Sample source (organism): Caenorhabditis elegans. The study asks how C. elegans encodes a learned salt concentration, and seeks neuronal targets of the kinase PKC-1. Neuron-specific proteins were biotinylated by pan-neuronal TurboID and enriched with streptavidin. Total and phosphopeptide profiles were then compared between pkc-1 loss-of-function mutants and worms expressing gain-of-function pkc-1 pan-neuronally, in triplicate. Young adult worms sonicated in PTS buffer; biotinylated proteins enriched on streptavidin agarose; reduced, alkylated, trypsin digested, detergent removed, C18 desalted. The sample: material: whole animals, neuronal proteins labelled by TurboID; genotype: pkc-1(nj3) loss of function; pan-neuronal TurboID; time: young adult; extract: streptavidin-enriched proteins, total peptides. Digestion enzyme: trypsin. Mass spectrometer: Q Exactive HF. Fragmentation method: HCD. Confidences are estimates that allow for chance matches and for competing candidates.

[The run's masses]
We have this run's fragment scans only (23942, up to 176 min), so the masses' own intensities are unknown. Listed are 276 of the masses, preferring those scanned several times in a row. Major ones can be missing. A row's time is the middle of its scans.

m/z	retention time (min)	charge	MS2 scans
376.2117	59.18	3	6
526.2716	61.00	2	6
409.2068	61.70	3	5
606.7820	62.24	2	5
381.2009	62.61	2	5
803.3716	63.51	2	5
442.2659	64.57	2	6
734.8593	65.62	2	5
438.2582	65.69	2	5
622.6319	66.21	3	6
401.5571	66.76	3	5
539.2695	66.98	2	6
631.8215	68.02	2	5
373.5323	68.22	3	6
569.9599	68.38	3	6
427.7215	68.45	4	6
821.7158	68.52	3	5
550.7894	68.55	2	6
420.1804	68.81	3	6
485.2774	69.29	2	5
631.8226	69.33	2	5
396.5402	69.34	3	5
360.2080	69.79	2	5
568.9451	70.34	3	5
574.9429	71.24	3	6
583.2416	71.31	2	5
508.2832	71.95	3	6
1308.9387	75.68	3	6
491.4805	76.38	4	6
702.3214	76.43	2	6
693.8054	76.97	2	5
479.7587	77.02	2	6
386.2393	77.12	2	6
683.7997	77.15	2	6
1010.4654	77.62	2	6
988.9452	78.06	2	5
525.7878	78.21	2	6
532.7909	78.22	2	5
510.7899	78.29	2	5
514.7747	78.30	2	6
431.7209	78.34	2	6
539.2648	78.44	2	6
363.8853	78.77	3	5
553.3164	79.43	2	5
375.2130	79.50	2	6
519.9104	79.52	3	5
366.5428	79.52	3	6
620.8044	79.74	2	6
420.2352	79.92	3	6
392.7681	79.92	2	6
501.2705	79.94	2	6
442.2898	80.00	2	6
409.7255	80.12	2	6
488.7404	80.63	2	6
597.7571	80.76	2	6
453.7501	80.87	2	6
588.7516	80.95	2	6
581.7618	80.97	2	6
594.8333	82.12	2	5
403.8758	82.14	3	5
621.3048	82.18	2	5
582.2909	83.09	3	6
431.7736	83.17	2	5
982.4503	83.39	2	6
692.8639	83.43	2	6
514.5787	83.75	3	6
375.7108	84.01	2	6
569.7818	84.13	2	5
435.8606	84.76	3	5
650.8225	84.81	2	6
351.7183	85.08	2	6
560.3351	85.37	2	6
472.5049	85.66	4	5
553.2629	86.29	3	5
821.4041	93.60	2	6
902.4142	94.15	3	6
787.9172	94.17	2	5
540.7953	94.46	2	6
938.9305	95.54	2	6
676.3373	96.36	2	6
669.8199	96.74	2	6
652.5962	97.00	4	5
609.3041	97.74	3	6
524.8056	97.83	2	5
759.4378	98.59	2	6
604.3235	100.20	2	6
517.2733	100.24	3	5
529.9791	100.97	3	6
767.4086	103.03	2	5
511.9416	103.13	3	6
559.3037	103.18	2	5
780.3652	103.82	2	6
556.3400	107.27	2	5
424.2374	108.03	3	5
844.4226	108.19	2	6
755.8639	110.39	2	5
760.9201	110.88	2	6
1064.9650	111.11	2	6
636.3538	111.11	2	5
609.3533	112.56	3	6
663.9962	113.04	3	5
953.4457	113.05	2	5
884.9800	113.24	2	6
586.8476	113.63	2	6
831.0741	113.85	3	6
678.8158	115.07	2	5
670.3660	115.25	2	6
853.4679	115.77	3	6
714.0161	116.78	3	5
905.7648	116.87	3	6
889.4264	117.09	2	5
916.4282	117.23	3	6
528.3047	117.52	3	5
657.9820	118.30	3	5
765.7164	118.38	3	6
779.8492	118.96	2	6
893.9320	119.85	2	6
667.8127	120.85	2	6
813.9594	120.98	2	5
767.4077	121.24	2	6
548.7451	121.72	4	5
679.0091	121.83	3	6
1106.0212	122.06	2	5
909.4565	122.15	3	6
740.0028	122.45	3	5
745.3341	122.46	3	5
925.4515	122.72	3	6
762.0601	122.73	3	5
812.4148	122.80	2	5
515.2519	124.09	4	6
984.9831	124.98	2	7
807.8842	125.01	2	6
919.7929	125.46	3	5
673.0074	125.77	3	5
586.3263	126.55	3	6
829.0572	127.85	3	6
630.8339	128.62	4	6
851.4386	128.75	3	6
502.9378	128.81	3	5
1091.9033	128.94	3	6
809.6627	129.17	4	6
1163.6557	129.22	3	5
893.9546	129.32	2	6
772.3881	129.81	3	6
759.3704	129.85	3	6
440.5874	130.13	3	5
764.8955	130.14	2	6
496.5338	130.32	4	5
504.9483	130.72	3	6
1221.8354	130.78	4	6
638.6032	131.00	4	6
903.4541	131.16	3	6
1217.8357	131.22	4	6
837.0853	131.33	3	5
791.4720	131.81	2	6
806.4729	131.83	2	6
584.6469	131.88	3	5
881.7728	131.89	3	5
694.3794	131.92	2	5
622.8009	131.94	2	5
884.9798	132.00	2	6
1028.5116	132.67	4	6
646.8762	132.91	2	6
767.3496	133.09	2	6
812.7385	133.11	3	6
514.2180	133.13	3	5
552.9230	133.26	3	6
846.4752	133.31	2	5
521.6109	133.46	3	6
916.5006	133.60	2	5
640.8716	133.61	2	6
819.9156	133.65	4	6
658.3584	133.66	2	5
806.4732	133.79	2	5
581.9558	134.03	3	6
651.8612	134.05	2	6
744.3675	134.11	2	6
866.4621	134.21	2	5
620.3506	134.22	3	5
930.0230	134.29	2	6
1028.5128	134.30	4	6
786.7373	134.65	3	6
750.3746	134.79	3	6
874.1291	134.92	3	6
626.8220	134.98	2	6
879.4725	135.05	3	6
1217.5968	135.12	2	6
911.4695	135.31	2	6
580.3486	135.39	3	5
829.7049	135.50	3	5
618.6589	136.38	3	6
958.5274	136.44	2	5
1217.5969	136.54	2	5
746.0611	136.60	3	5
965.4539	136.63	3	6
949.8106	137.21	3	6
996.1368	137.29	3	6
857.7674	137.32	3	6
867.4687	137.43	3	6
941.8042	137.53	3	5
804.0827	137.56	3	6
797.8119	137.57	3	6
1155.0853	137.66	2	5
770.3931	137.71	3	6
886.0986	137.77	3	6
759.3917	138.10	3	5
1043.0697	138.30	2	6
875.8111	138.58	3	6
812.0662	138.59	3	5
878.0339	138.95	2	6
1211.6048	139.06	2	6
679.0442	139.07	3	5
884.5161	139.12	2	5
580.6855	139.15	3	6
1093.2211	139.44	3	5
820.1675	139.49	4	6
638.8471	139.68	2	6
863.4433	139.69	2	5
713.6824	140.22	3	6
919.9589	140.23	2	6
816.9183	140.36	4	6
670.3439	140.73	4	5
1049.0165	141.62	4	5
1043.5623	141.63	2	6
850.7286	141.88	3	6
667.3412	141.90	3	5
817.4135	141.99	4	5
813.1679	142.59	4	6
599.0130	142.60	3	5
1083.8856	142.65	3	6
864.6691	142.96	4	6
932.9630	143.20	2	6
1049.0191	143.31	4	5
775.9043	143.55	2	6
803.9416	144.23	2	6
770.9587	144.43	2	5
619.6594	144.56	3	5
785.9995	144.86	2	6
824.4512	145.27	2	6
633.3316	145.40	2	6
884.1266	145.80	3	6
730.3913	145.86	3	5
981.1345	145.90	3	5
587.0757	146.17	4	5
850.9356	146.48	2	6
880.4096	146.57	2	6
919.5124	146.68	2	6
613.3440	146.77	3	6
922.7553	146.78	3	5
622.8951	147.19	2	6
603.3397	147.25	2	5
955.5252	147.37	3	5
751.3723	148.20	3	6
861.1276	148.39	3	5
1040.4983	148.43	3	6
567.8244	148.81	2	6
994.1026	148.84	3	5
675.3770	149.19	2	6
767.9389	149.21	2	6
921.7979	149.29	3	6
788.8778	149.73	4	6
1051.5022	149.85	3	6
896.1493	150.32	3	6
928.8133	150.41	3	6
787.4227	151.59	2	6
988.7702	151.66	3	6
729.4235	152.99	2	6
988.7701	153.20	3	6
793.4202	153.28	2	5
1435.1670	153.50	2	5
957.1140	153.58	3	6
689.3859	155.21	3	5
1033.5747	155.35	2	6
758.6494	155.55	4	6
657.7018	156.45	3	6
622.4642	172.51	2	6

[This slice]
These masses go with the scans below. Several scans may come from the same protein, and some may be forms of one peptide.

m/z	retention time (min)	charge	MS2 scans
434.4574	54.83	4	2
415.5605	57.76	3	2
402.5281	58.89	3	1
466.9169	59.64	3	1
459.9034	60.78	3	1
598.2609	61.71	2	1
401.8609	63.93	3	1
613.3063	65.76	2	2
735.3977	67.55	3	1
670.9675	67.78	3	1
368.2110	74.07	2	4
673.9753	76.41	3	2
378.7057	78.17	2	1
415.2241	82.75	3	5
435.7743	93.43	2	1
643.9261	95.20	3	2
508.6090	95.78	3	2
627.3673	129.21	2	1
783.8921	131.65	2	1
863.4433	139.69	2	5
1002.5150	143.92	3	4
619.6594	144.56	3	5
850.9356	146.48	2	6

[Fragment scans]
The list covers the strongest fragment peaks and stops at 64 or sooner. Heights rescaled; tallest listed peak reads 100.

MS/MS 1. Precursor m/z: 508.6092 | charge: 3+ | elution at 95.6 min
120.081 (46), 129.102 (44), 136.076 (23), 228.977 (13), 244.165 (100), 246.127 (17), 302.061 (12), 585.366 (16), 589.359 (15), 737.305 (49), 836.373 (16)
Likeliest peptide: KAGYSDDVVVFVPK
Assignment confidence: probable, 90%
Other contenders: -
From: Protein disulfide-isomerase (pdi-3, G5ED07)
Fragment matches: 120.081 is b3-H2O++, 129.102 is y1-H2O, 136.076 is imm Y, 244.165 is y2, 589.359 is y5, 737.305 is b7, 836.373 is b8

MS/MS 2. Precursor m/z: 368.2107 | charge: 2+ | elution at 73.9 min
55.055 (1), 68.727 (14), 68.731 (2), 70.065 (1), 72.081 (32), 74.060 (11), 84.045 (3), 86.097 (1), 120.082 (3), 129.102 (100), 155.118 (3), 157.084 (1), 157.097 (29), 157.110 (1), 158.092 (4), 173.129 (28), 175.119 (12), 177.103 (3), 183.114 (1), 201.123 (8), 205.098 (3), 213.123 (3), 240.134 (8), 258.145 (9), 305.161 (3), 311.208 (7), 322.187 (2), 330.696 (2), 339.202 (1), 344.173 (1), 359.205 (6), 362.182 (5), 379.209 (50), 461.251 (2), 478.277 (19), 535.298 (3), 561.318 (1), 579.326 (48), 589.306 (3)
Likeliest peptide: GVTVGFR
Assignment confidence: secure, 99%
Other contenders: -
From: Large ribosomal subunit protein uL6 (rpl-9, Q95Y90)
Fragment matches: 72.081 is imm V, 74.060 is imm T, 120.082 is imm F, 129.102 is a2, 157.097 is b2, 157.110 is y1-H2O, 158.092 is y1-NH3, 173.129 is int VT-CO, 175.119 is y1, 177.103 is int GF-CO, 183.114 is int VT-H2O, 201.123 is int VT, 205.098 is int GF, 240.134 is b3-H2O, 258.145 is b3, 305.161 is y2-NH3, 322.187 is y2, 330.696 is y6-H2O++, 339.202 is b4-H2O, 359.205 is prec-H2O++, 362.182 is y3-NH3, 379.209 is y3, 461.251 is y4-NH3, 478.277 is y4, 561.318 is y5-H2O, 579.326 is y5

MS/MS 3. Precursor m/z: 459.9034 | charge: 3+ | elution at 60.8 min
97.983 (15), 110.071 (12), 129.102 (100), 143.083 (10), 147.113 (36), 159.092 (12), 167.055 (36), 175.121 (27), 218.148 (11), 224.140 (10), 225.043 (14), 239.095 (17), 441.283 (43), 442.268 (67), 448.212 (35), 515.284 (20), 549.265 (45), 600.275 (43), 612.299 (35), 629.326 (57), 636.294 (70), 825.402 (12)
Likeliest peptide: KLSGENISTSGER
Assignment confidence: secure, 99%
Other contenders: -
From: Calponin-homology (CH) domain-containing protein (cpn-3, O01542)
Fragment matches: 175.121 is y1, 448.212 is y4, 515.284 is b5, 549.265 is y5, 612.299 is b6-NH3, 629.326 is b6, 636.294 is y6

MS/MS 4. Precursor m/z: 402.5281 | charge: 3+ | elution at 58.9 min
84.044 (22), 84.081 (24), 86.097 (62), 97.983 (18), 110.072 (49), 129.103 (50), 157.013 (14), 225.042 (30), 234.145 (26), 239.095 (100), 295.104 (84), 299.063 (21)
Likeliest peptide: KC(cam)FEYFPSK
Assignment confidence: uncertain, 45%
Other contenders: -
From: Protein-tyrosine phosphatase (C55B7.3, Q966M2), if the peptide is right
Fragment matches: 84.044 is imm E-H2O, 84.081 is imm K-NH3, 129.103 is y1-H2O, 234.145 is y2

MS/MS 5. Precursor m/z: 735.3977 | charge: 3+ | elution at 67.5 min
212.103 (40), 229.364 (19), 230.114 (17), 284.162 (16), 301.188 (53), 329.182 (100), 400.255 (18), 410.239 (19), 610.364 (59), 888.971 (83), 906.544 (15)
Likeliest peptide: GTAVVPAAGASQGGSSPAKPAAPVR
Assignment confidence: uncertain, 60%
Other contenders: -
From: C-CAP/cofactor C-like domain-containing protein (cas-1, Q95YA9), if the peptide is right
Fragment matches: 212.103 is b3-H2O, 230.114 is b3, 301.188 is a4, 329.182 is b4, 410.239 is b5-H2O, 610.364 is y6, 888.971 is y20++, 906.544 is y9

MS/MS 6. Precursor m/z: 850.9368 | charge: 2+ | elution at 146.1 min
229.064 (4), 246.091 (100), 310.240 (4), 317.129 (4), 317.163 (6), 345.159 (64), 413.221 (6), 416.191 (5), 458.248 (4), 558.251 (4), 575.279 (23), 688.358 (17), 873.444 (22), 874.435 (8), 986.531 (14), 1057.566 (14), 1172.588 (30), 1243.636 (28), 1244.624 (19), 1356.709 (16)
Likeliest peptide: MNVLADALNAINNAEK
Assignment confidence: secure, 99%
Other contenders: -
From: Ribosomal Protein, Small subunit (rps-15a, O17218)
Fragment matches: 229.064 is b2-NH3, 246.091 is b2, 317.163 is a3, 345.159 is b3, 458.248 is b4, 558.251 is y5-NH3, 575.279 is y5, 688.358 is y6, 873.444 is y8, 986.531 is y9, 1057.566 is y10, 1172.588 is y11, 1243.636 is y12, 1356.709 is y13

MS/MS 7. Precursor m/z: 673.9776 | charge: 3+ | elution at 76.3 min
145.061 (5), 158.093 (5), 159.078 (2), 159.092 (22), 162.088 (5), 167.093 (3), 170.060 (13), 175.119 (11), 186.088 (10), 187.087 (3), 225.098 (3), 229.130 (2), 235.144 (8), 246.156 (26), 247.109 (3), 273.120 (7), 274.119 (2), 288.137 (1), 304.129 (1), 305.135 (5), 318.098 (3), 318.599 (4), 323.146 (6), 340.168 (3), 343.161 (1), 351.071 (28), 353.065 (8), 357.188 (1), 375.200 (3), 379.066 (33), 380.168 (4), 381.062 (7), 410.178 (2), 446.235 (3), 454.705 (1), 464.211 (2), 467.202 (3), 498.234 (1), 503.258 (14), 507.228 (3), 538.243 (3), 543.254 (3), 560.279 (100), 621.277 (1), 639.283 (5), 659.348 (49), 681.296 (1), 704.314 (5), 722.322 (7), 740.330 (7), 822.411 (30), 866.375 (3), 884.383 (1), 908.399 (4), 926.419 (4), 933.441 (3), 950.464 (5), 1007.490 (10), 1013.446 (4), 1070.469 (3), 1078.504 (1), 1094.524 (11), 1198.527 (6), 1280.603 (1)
Likeliest peptide: no reliable match

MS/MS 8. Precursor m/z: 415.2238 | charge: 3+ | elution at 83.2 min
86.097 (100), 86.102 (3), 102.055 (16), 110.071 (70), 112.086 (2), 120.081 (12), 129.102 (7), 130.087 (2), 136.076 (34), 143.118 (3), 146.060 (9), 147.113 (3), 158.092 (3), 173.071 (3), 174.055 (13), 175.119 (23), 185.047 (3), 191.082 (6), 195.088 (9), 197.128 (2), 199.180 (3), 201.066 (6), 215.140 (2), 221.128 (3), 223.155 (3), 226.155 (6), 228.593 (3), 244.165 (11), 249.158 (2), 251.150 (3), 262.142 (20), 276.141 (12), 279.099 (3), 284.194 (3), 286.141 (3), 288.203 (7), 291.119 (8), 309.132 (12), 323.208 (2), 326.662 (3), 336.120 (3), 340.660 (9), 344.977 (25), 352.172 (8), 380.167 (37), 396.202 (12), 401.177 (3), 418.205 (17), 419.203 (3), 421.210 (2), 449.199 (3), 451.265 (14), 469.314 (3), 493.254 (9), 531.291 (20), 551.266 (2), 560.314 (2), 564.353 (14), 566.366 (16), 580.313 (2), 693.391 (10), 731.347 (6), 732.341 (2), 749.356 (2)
Likeliest peptide: HLYHELYLR
Assignment confidence: secure, 99%
Other contenders: -
From: Large ribosomal subunit protein eL19 (rpl-19, O02639)
Fragment matches: 86.097 is imm L/I, 102.055 is imm E, 110.071 is imm H, 112.086 is imm R-NH3, 136.076 is imm Y, 158.092 is y1-NH3, 175.119 is y1, 223.155 is a2, 251.150 is b2, 276.141 is b4++, 288.203 is y2, 340.660 is b5++, 396.202 is b3-H2O, 451.265 is y3, 551.266 is b4, 564.353 is y4, 693.391 is y5

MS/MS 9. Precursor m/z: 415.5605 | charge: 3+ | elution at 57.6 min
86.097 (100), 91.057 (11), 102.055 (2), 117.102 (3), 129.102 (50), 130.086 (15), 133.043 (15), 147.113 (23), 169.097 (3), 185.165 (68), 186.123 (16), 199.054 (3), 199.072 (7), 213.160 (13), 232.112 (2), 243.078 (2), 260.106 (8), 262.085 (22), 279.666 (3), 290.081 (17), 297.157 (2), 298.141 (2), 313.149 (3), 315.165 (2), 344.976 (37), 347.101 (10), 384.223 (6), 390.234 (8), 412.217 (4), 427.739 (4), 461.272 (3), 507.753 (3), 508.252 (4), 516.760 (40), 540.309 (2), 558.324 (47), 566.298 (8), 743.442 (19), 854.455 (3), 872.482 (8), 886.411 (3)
Likeliest peptide: LVC(cam)EGKPASGVK
Assignment confidence: secure, 99%
Other contenders: -
From: Transthyretin-like protein 2 (ttr-2, P34500)
Fragment matches: 86.097 is imm L/I, 102.055 is imm E, 129.102 is y1-H2O, 130.086 is y1-NH3, 133.043 is imm C(cam), 147.113 is y1, 169.097 is int PA, 185.165 is a2, 186.123 is int GK, 213.160 is b2, 232.112 is int VC(cam)-CO, 260.106 is int VC(cam), 262.085 is int C(cam)E-CO, 279.666 is y6++, 290.081 is int C(cam)E, 297.157 is int EGK-H2O, 313.149 is int PASG, 315.165 is int EGK, 347.101 is int C(cam)EG, 384.223 is int KPAS, 390.234 is y4, 412.217 is int EGKP, 427.739 is y9-H2O++, 461.272 is y5, 507.753 is y10-H2O++, 508.252 is y10-NH3++, 516.760 is y10++, 540.309 is y6-H2O, 558.324 is y6, 566.298 is y11++, 743.442 is y8, 872.482 is y9

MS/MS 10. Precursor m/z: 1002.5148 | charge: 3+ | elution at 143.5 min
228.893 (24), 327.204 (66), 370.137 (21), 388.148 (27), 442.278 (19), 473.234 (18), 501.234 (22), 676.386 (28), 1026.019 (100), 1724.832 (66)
Likeliest peptide: SGDAGIVELIPTKPLC(cam)VESFTDYAPLGR
Assignment confidence: uncertain, 60%
Other contenders: -
From: Elongation factor 1-alpha (eef-1A.1, P53013), if the peptide is right
Fragment matches: 327.204 is int PTK, 370.137 is b5-H2O, 388.148 is b5, 442.278 is y4, 473.234 is a6, 501.234 is b6, 676.386 is y6, 1026.019 is y18++, 1724.832 is y15

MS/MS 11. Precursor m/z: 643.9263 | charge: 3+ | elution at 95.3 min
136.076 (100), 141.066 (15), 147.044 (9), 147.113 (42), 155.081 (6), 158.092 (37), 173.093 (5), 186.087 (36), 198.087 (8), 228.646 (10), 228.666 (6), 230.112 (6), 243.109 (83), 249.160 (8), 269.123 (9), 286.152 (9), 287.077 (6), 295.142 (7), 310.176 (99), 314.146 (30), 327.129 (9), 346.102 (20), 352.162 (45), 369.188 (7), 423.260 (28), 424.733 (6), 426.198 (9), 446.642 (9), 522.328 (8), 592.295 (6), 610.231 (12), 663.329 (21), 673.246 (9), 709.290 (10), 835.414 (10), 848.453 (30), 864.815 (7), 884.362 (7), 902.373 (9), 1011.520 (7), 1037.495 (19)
Likeliest peptide: unidentified

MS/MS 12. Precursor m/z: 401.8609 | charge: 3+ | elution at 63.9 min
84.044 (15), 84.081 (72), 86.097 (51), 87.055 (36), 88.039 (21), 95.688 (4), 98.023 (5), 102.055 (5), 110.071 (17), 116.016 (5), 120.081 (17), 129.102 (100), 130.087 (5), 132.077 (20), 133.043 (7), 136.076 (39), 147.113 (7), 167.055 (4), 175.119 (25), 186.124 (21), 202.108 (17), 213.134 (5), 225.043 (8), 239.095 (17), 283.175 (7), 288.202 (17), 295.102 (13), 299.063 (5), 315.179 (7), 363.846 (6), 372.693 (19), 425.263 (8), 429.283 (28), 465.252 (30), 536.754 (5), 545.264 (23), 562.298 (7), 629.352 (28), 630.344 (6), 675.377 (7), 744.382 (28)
Likeliest peptide: NC(cam)GKDGFHLR
Assignment confidence: secure, 99%
Other contenders: -
From: Large ribosomal subunit protein uL16 (rpl-10L, Q09533)
Fragment matches: 84.081 is imm K-NH3, 86.097 is imm L/I, 87.055 is a1, 88.039 is imm D, 110.071 is imm H, 120.081 is imm F, 133.043 is imm C(cam), 175.119 is y1, 186.124 is int GK, 213.134 is y3++, 288.202 is y2, 315.179 is y5++, 363.846 is y9+++, 372.693 is y6++, 425.263 is y3, 465.252 is y8++, 536.754 is y9-NH3++, 545.264 is y9++, 629.352 is y5, 744.382 is y6

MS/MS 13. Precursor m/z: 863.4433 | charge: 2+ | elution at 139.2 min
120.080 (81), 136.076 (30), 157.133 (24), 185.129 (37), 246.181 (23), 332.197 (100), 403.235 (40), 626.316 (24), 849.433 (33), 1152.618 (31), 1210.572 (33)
Likeliest peptide: AIFALMETPLDYDVK
Assignment confidence: probable, 90%
Other contenders: -
From: Annexin (nex-1, G5EEA8)
Fragment matches: 120.080 is imm F, 136.076 is imm Y, 157.133 is a2, 185.129 is b2, 246.181 is y2, 332.197 is b3, 403.235 is b4, 849.433 is y7, 1210.572 is y10

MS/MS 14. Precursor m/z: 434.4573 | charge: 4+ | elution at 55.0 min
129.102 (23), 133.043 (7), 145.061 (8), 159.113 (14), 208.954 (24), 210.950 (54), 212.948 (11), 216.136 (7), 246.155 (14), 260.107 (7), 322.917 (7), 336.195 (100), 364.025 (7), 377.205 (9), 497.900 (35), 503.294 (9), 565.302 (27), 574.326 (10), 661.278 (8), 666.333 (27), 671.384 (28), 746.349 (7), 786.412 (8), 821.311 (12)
Likeliest peptide: GSVC(cam)SDSKQDPAKEAR
Assignment confidence: secure, 99%
Other contenders: -
From: Elongation factor 1-alpha (eef-1A.1, P53013)
Fragment matches: 133.043 is imm C(cam), 145.061 is b2, 216.136 is a3, 246.155 is y2, 260.107 is int VC(cam), 336.195 is y6++, 377.205 is y10+++, 497.900 is y13+++, 503.294 is y4, 565.302 is y10++, 574.326 is y5, 666.333 is y12++, 671.384 is y6, 746.349 is y13++, 786.412 is y7

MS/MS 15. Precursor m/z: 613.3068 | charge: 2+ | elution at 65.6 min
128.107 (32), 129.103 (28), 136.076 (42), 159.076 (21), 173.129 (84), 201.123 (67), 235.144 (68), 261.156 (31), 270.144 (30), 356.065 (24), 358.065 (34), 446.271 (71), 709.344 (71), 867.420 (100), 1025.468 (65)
Likeliest peptide: VTSASAGYDLNK
Assignment confidence: probable, 90%
Other contenders: -
From: V-type proton ATPase 16 kDa proteolipid subunit c 2 (vha-2, C0HLB3)
Fragment matches: 129.103 is y1-H2O, 136.076 is imm Y, 159.076 is int SA, 173.129 is a2, 201.123 is b2, 261.156 is y2, 270.144 is b3-H2O, 709.344 is y6, 867.420 is y8

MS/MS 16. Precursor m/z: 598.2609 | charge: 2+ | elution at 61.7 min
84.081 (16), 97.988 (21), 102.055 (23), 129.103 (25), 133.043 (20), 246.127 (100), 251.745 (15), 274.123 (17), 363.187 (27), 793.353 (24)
Likeliest peptide: C(cam)LESDEVSEK
Assignment confidence: probable, 90%
Other contenders: -
From: Ubiquitin carboxyl-terminal hydrolase 14 (usp-14, Q17361)
Fragment matches: 84.081 is imm K-NH3, 102.055 is imm E, 129.103 is y1-H2O, 133.043 is a1, 246.127 is a2, 274.123 is b2, 363.187 is y3, 793.353 is y7

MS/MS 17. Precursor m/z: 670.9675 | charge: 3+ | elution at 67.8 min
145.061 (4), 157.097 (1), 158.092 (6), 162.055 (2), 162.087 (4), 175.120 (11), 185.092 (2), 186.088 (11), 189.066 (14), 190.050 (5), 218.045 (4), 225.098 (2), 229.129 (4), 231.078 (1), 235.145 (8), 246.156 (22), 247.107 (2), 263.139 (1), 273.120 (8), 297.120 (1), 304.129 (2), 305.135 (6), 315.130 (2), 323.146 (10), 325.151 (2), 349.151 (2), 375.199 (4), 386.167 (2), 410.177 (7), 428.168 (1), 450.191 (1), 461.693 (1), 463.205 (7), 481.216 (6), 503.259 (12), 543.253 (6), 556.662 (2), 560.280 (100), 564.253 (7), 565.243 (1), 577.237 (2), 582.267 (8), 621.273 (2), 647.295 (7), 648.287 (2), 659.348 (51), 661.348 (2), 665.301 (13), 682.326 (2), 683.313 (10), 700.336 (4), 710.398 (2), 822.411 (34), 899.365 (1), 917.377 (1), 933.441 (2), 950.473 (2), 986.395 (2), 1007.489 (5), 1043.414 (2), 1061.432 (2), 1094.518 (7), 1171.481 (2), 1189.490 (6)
Likeliest peptide: no reliable match

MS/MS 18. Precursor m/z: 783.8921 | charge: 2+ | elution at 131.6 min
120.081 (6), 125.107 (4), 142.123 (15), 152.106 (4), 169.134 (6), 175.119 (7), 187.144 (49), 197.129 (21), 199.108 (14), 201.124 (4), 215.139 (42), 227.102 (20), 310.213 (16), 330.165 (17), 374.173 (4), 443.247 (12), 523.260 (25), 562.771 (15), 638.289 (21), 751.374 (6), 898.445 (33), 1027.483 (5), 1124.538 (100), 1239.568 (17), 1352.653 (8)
Likeliest peptide: LTLDPEFLDSFNR
Assignment confidence: secure, 99%
Other contenders: -
From: WD_REPEATS_REGION domain-containing protein (dyci-1, O45087)
Fragment matches: 120.081 is imm F, 175.119 is y1, 187.144 is a2, 197.129 is b2-H2O, 199.108 is int PE-CO, 215.139 is b2, 227.102 is int PE, 310.213 is b3-H2O, 330.165 is int TLD, 374.173 is int PEF, 443.247 is b4, 523.260 is y4, 562.771 is y9++, 638.289 is y5, 751.374 is y6, 898.445 is y7, 1027.483 is y8, 1124.538 is y9, 1239.568 is y10, 1352.653 is y11

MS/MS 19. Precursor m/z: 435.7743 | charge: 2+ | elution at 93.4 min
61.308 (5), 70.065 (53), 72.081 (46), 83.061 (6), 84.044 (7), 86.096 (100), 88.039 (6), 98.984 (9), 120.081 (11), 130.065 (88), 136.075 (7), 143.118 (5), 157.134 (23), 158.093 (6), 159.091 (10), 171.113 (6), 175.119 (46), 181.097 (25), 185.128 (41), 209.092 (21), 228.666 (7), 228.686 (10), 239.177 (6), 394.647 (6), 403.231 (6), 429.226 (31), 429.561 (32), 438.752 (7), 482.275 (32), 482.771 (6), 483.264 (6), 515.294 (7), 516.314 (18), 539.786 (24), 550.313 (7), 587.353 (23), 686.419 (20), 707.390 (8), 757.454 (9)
Likeliest peptide: LAVAILDR
Assignment confidence: secure, 99%
Other contenders: -
From: Nucleolar protein 56 (nol-56, Q21276)
Fragment matches: 72.081 is imm V, 86.096 is imm L/I, 88.039 is imm D, 143.118 is int AV-CO, 157.134 is a2, 158.093 is y1-NH3, 171.113 is int AV, 175.119 is y1, 185.128 is b2, 403.231 is y3, 516.314 is y4, 587.353 is y5, 686.419 is y6, 757.454 is y7

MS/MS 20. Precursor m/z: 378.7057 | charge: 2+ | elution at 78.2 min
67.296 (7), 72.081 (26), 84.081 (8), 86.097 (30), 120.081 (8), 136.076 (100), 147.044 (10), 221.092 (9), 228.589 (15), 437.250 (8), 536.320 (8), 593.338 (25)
Likeliest peptide: YGGKFGK
Assignment confidence: probable, 90%
Other contenders: -
From: Resistance to inhibitors of cholinesterase protein 3 (ric-3, Q22472)
Fragment matches: 84.081 is imm K-NH3, 120.081 is imm F, 136.076 is imm Y, 221.092 is b2, 536.320 is y5, 593.338 is y6

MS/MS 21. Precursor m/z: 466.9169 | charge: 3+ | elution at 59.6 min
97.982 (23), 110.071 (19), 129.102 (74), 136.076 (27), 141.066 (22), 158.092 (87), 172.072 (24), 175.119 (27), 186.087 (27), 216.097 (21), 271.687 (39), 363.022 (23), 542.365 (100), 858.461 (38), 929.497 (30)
Likeliest peptide: NAGNLANSDPAVKK
Assignment confidence: probable, 90%
Other contenders: -
From: ATP synthase-coupling factor 6, mitochondrial (atp-4, O16517)
Fragment matches: 129.102 is y1-H2O, 158.092 is a2, 172.072 is int GN, 186.087 is b2, 271.687 is y5++, 542.365 is y5, 858.461 is y8, 929.497 is y9

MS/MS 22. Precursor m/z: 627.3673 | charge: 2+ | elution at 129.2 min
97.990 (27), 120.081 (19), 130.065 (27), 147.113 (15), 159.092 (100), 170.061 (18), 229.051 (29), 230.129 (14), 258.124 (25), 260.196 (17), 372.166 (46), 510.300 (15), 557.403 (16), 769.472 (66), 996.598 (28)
Likeliest peptide: WANLPDLALIK
Assignment confidence: secure, 99%
Other contenders: -
From: WD_REPEATS_REGION domain-containing protein (CELE_Y45F10D.7, O62477)
Fragment matches: 147.113 is y1, 159.092 is imm W, 230.129 is a2, 258.124 is b2, 260.196 is y2, 372.166 is b3, 557.403 is y5, 769.472 is y7, 996.598 is y9

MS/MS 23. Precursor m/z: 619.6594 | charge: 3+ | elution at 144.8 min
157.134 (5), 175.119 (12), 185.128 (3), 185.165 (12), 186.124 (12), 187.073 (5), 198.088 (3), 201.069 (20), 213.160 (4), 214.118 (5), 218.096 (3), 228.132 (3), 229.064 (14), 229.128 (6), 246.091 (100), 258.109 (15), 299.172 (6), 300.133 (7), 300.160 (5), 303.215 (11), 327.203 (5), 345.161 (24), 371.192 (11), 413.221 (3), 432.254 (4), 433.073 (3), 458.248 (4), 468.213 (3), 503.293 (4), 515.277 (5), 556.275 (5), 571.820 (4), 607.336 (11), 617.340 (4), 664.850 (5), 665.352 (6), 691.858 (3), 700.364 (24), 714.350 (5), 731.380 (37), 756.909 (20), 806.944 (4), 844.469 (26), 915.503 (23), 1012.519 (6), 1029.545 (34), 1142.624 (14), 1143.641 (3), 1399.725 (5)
Compared with scan 6, the neutral mass is about 156.10 Da heavier. The peaks in common include scan 6's b2, b3 and b4. Moved by the same mass: that scan's y5 to 731.380 (y6 here), y6 to 844.469 (y7 here), y8 to 1029.545 (y9 here), y9 to 1142.624 (y10 here), y12 to 1399.725 (y13 here).
Likeliest peptide: MNVLADALNAINNAEKR
Assignment confidence: secure, 99%
Other contenders: -
From: Ribosomal Protein, Small subunit (rps-15a, O17218)
Fragment matches: 157.134 is int LA-CO, 175.119 is y1, 185.128 is int LA, 185.165 is int VL-CO, 186.124 is int NV-CO, 187.073 is int AD, 213.160 is int VL, 214.118 is int NV, 218.096 is a2, 228.132 is int LN, 229.064 is b2-NH3, 246.091 is b2, 258.109 is int ADA, 299.172 is int ALN, 300.133 is int NNA, 303.215 is y2, 327.203 is int NVL, 345.161 is b3, 371.192 is int LADA, 432.254 is y3, 458.248 is b4, 503.293 is y4, 515.277 is y9++, 571.820 is y10++, 607.336 is y11++, 617.340 is y5, 664.850 is y12++, 665.352 is y12++ 13C, 691.858 is y13-NH3++, 700.364 is y13++, 714.350 is y6-NH3, 731.380 is y6, 756.909 is y14++, 844.469 is y7, 915.503 is y8, 1012.519 is y9-NH3, 1029.545 is y9, 1142.624 is y10, 1399.725 is y13

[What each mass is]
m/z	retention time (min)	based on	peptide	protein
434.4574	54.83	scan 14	GSVC(cam)SDSKQDPAKEAR	eef-1A.1
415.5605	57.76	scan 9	LVC(cam)EGKPASGVK	ttr-2
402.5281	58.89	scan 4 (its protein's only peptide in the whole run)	KC(cam)FEYFPSK (only a guess)	C55B7.3, if the peptide is right (rests on one peptide)
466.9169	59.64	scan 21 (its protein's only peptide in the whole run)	NAGNLANSDPAVKK	atp-4 (rests on one peptide)
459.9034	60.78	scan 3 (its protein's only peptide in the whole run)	KLSGENISTSGER	cpn-3 (rests on one peptide)
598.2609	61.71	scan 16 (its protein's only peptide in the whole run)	C(cam)LESDEVSEK	usp-14 (rests on one peptide)
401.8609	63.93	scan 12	NC(cam)GKDGFHLR	rpl-10L
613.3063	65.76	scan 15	VTSASAGYDLNK	vha-2
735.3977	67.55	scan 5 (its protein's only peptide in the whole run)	GTAVVPAAGASQGGSSPAKPAAPVR (uncertain)	cas-1, if the peptide is right (rests on one peptide)
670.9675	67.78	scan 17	not assigned	-
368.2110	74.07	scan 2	GVTVGFR	rpl-9
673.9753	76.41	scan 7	not assigned	-
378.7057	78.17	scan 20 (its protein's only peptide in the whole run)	YGGKFGK	ric-3 (rests on one peptide)
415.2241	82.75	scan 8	HLYHELYLR	rpl-19
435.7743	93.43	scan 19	LAVAILDR	nol-56
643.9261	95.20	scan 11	not assigned	-
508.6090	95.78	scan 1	KAGYSDDVVVFVPK	pdi-3
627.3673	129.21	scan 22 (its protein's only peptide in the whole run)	WANLPDLALIK	WD_REPEATS_REGION domain-containing protein (O62477) (rests on one peptide)
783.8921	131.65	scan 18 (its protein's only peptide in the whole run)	LTLDPEFLDSFNR	dyci-1 (rests on one peptide)
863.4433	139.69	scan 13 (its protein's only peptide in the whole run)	AIFALMETPLDYDVK	nex-1 (rests on one peptide)
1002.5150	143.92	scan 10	SGDAGIVELIPTKPLC(cam)VESFTDYAPLGR (uncertain)	eef-1A.1, if the peptide is right
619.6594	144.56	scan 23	MNVLADALNAINNAEKR	rps-15a
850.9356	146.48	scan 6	MNVLADALNAINNAEK	rps-15a

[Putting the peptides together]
- Scans 6 and 23: 2 peptides of Ribosomal Protein, Small subunit (rps-15a, O17218). These scans cover residues 4-20 of its 130 residues.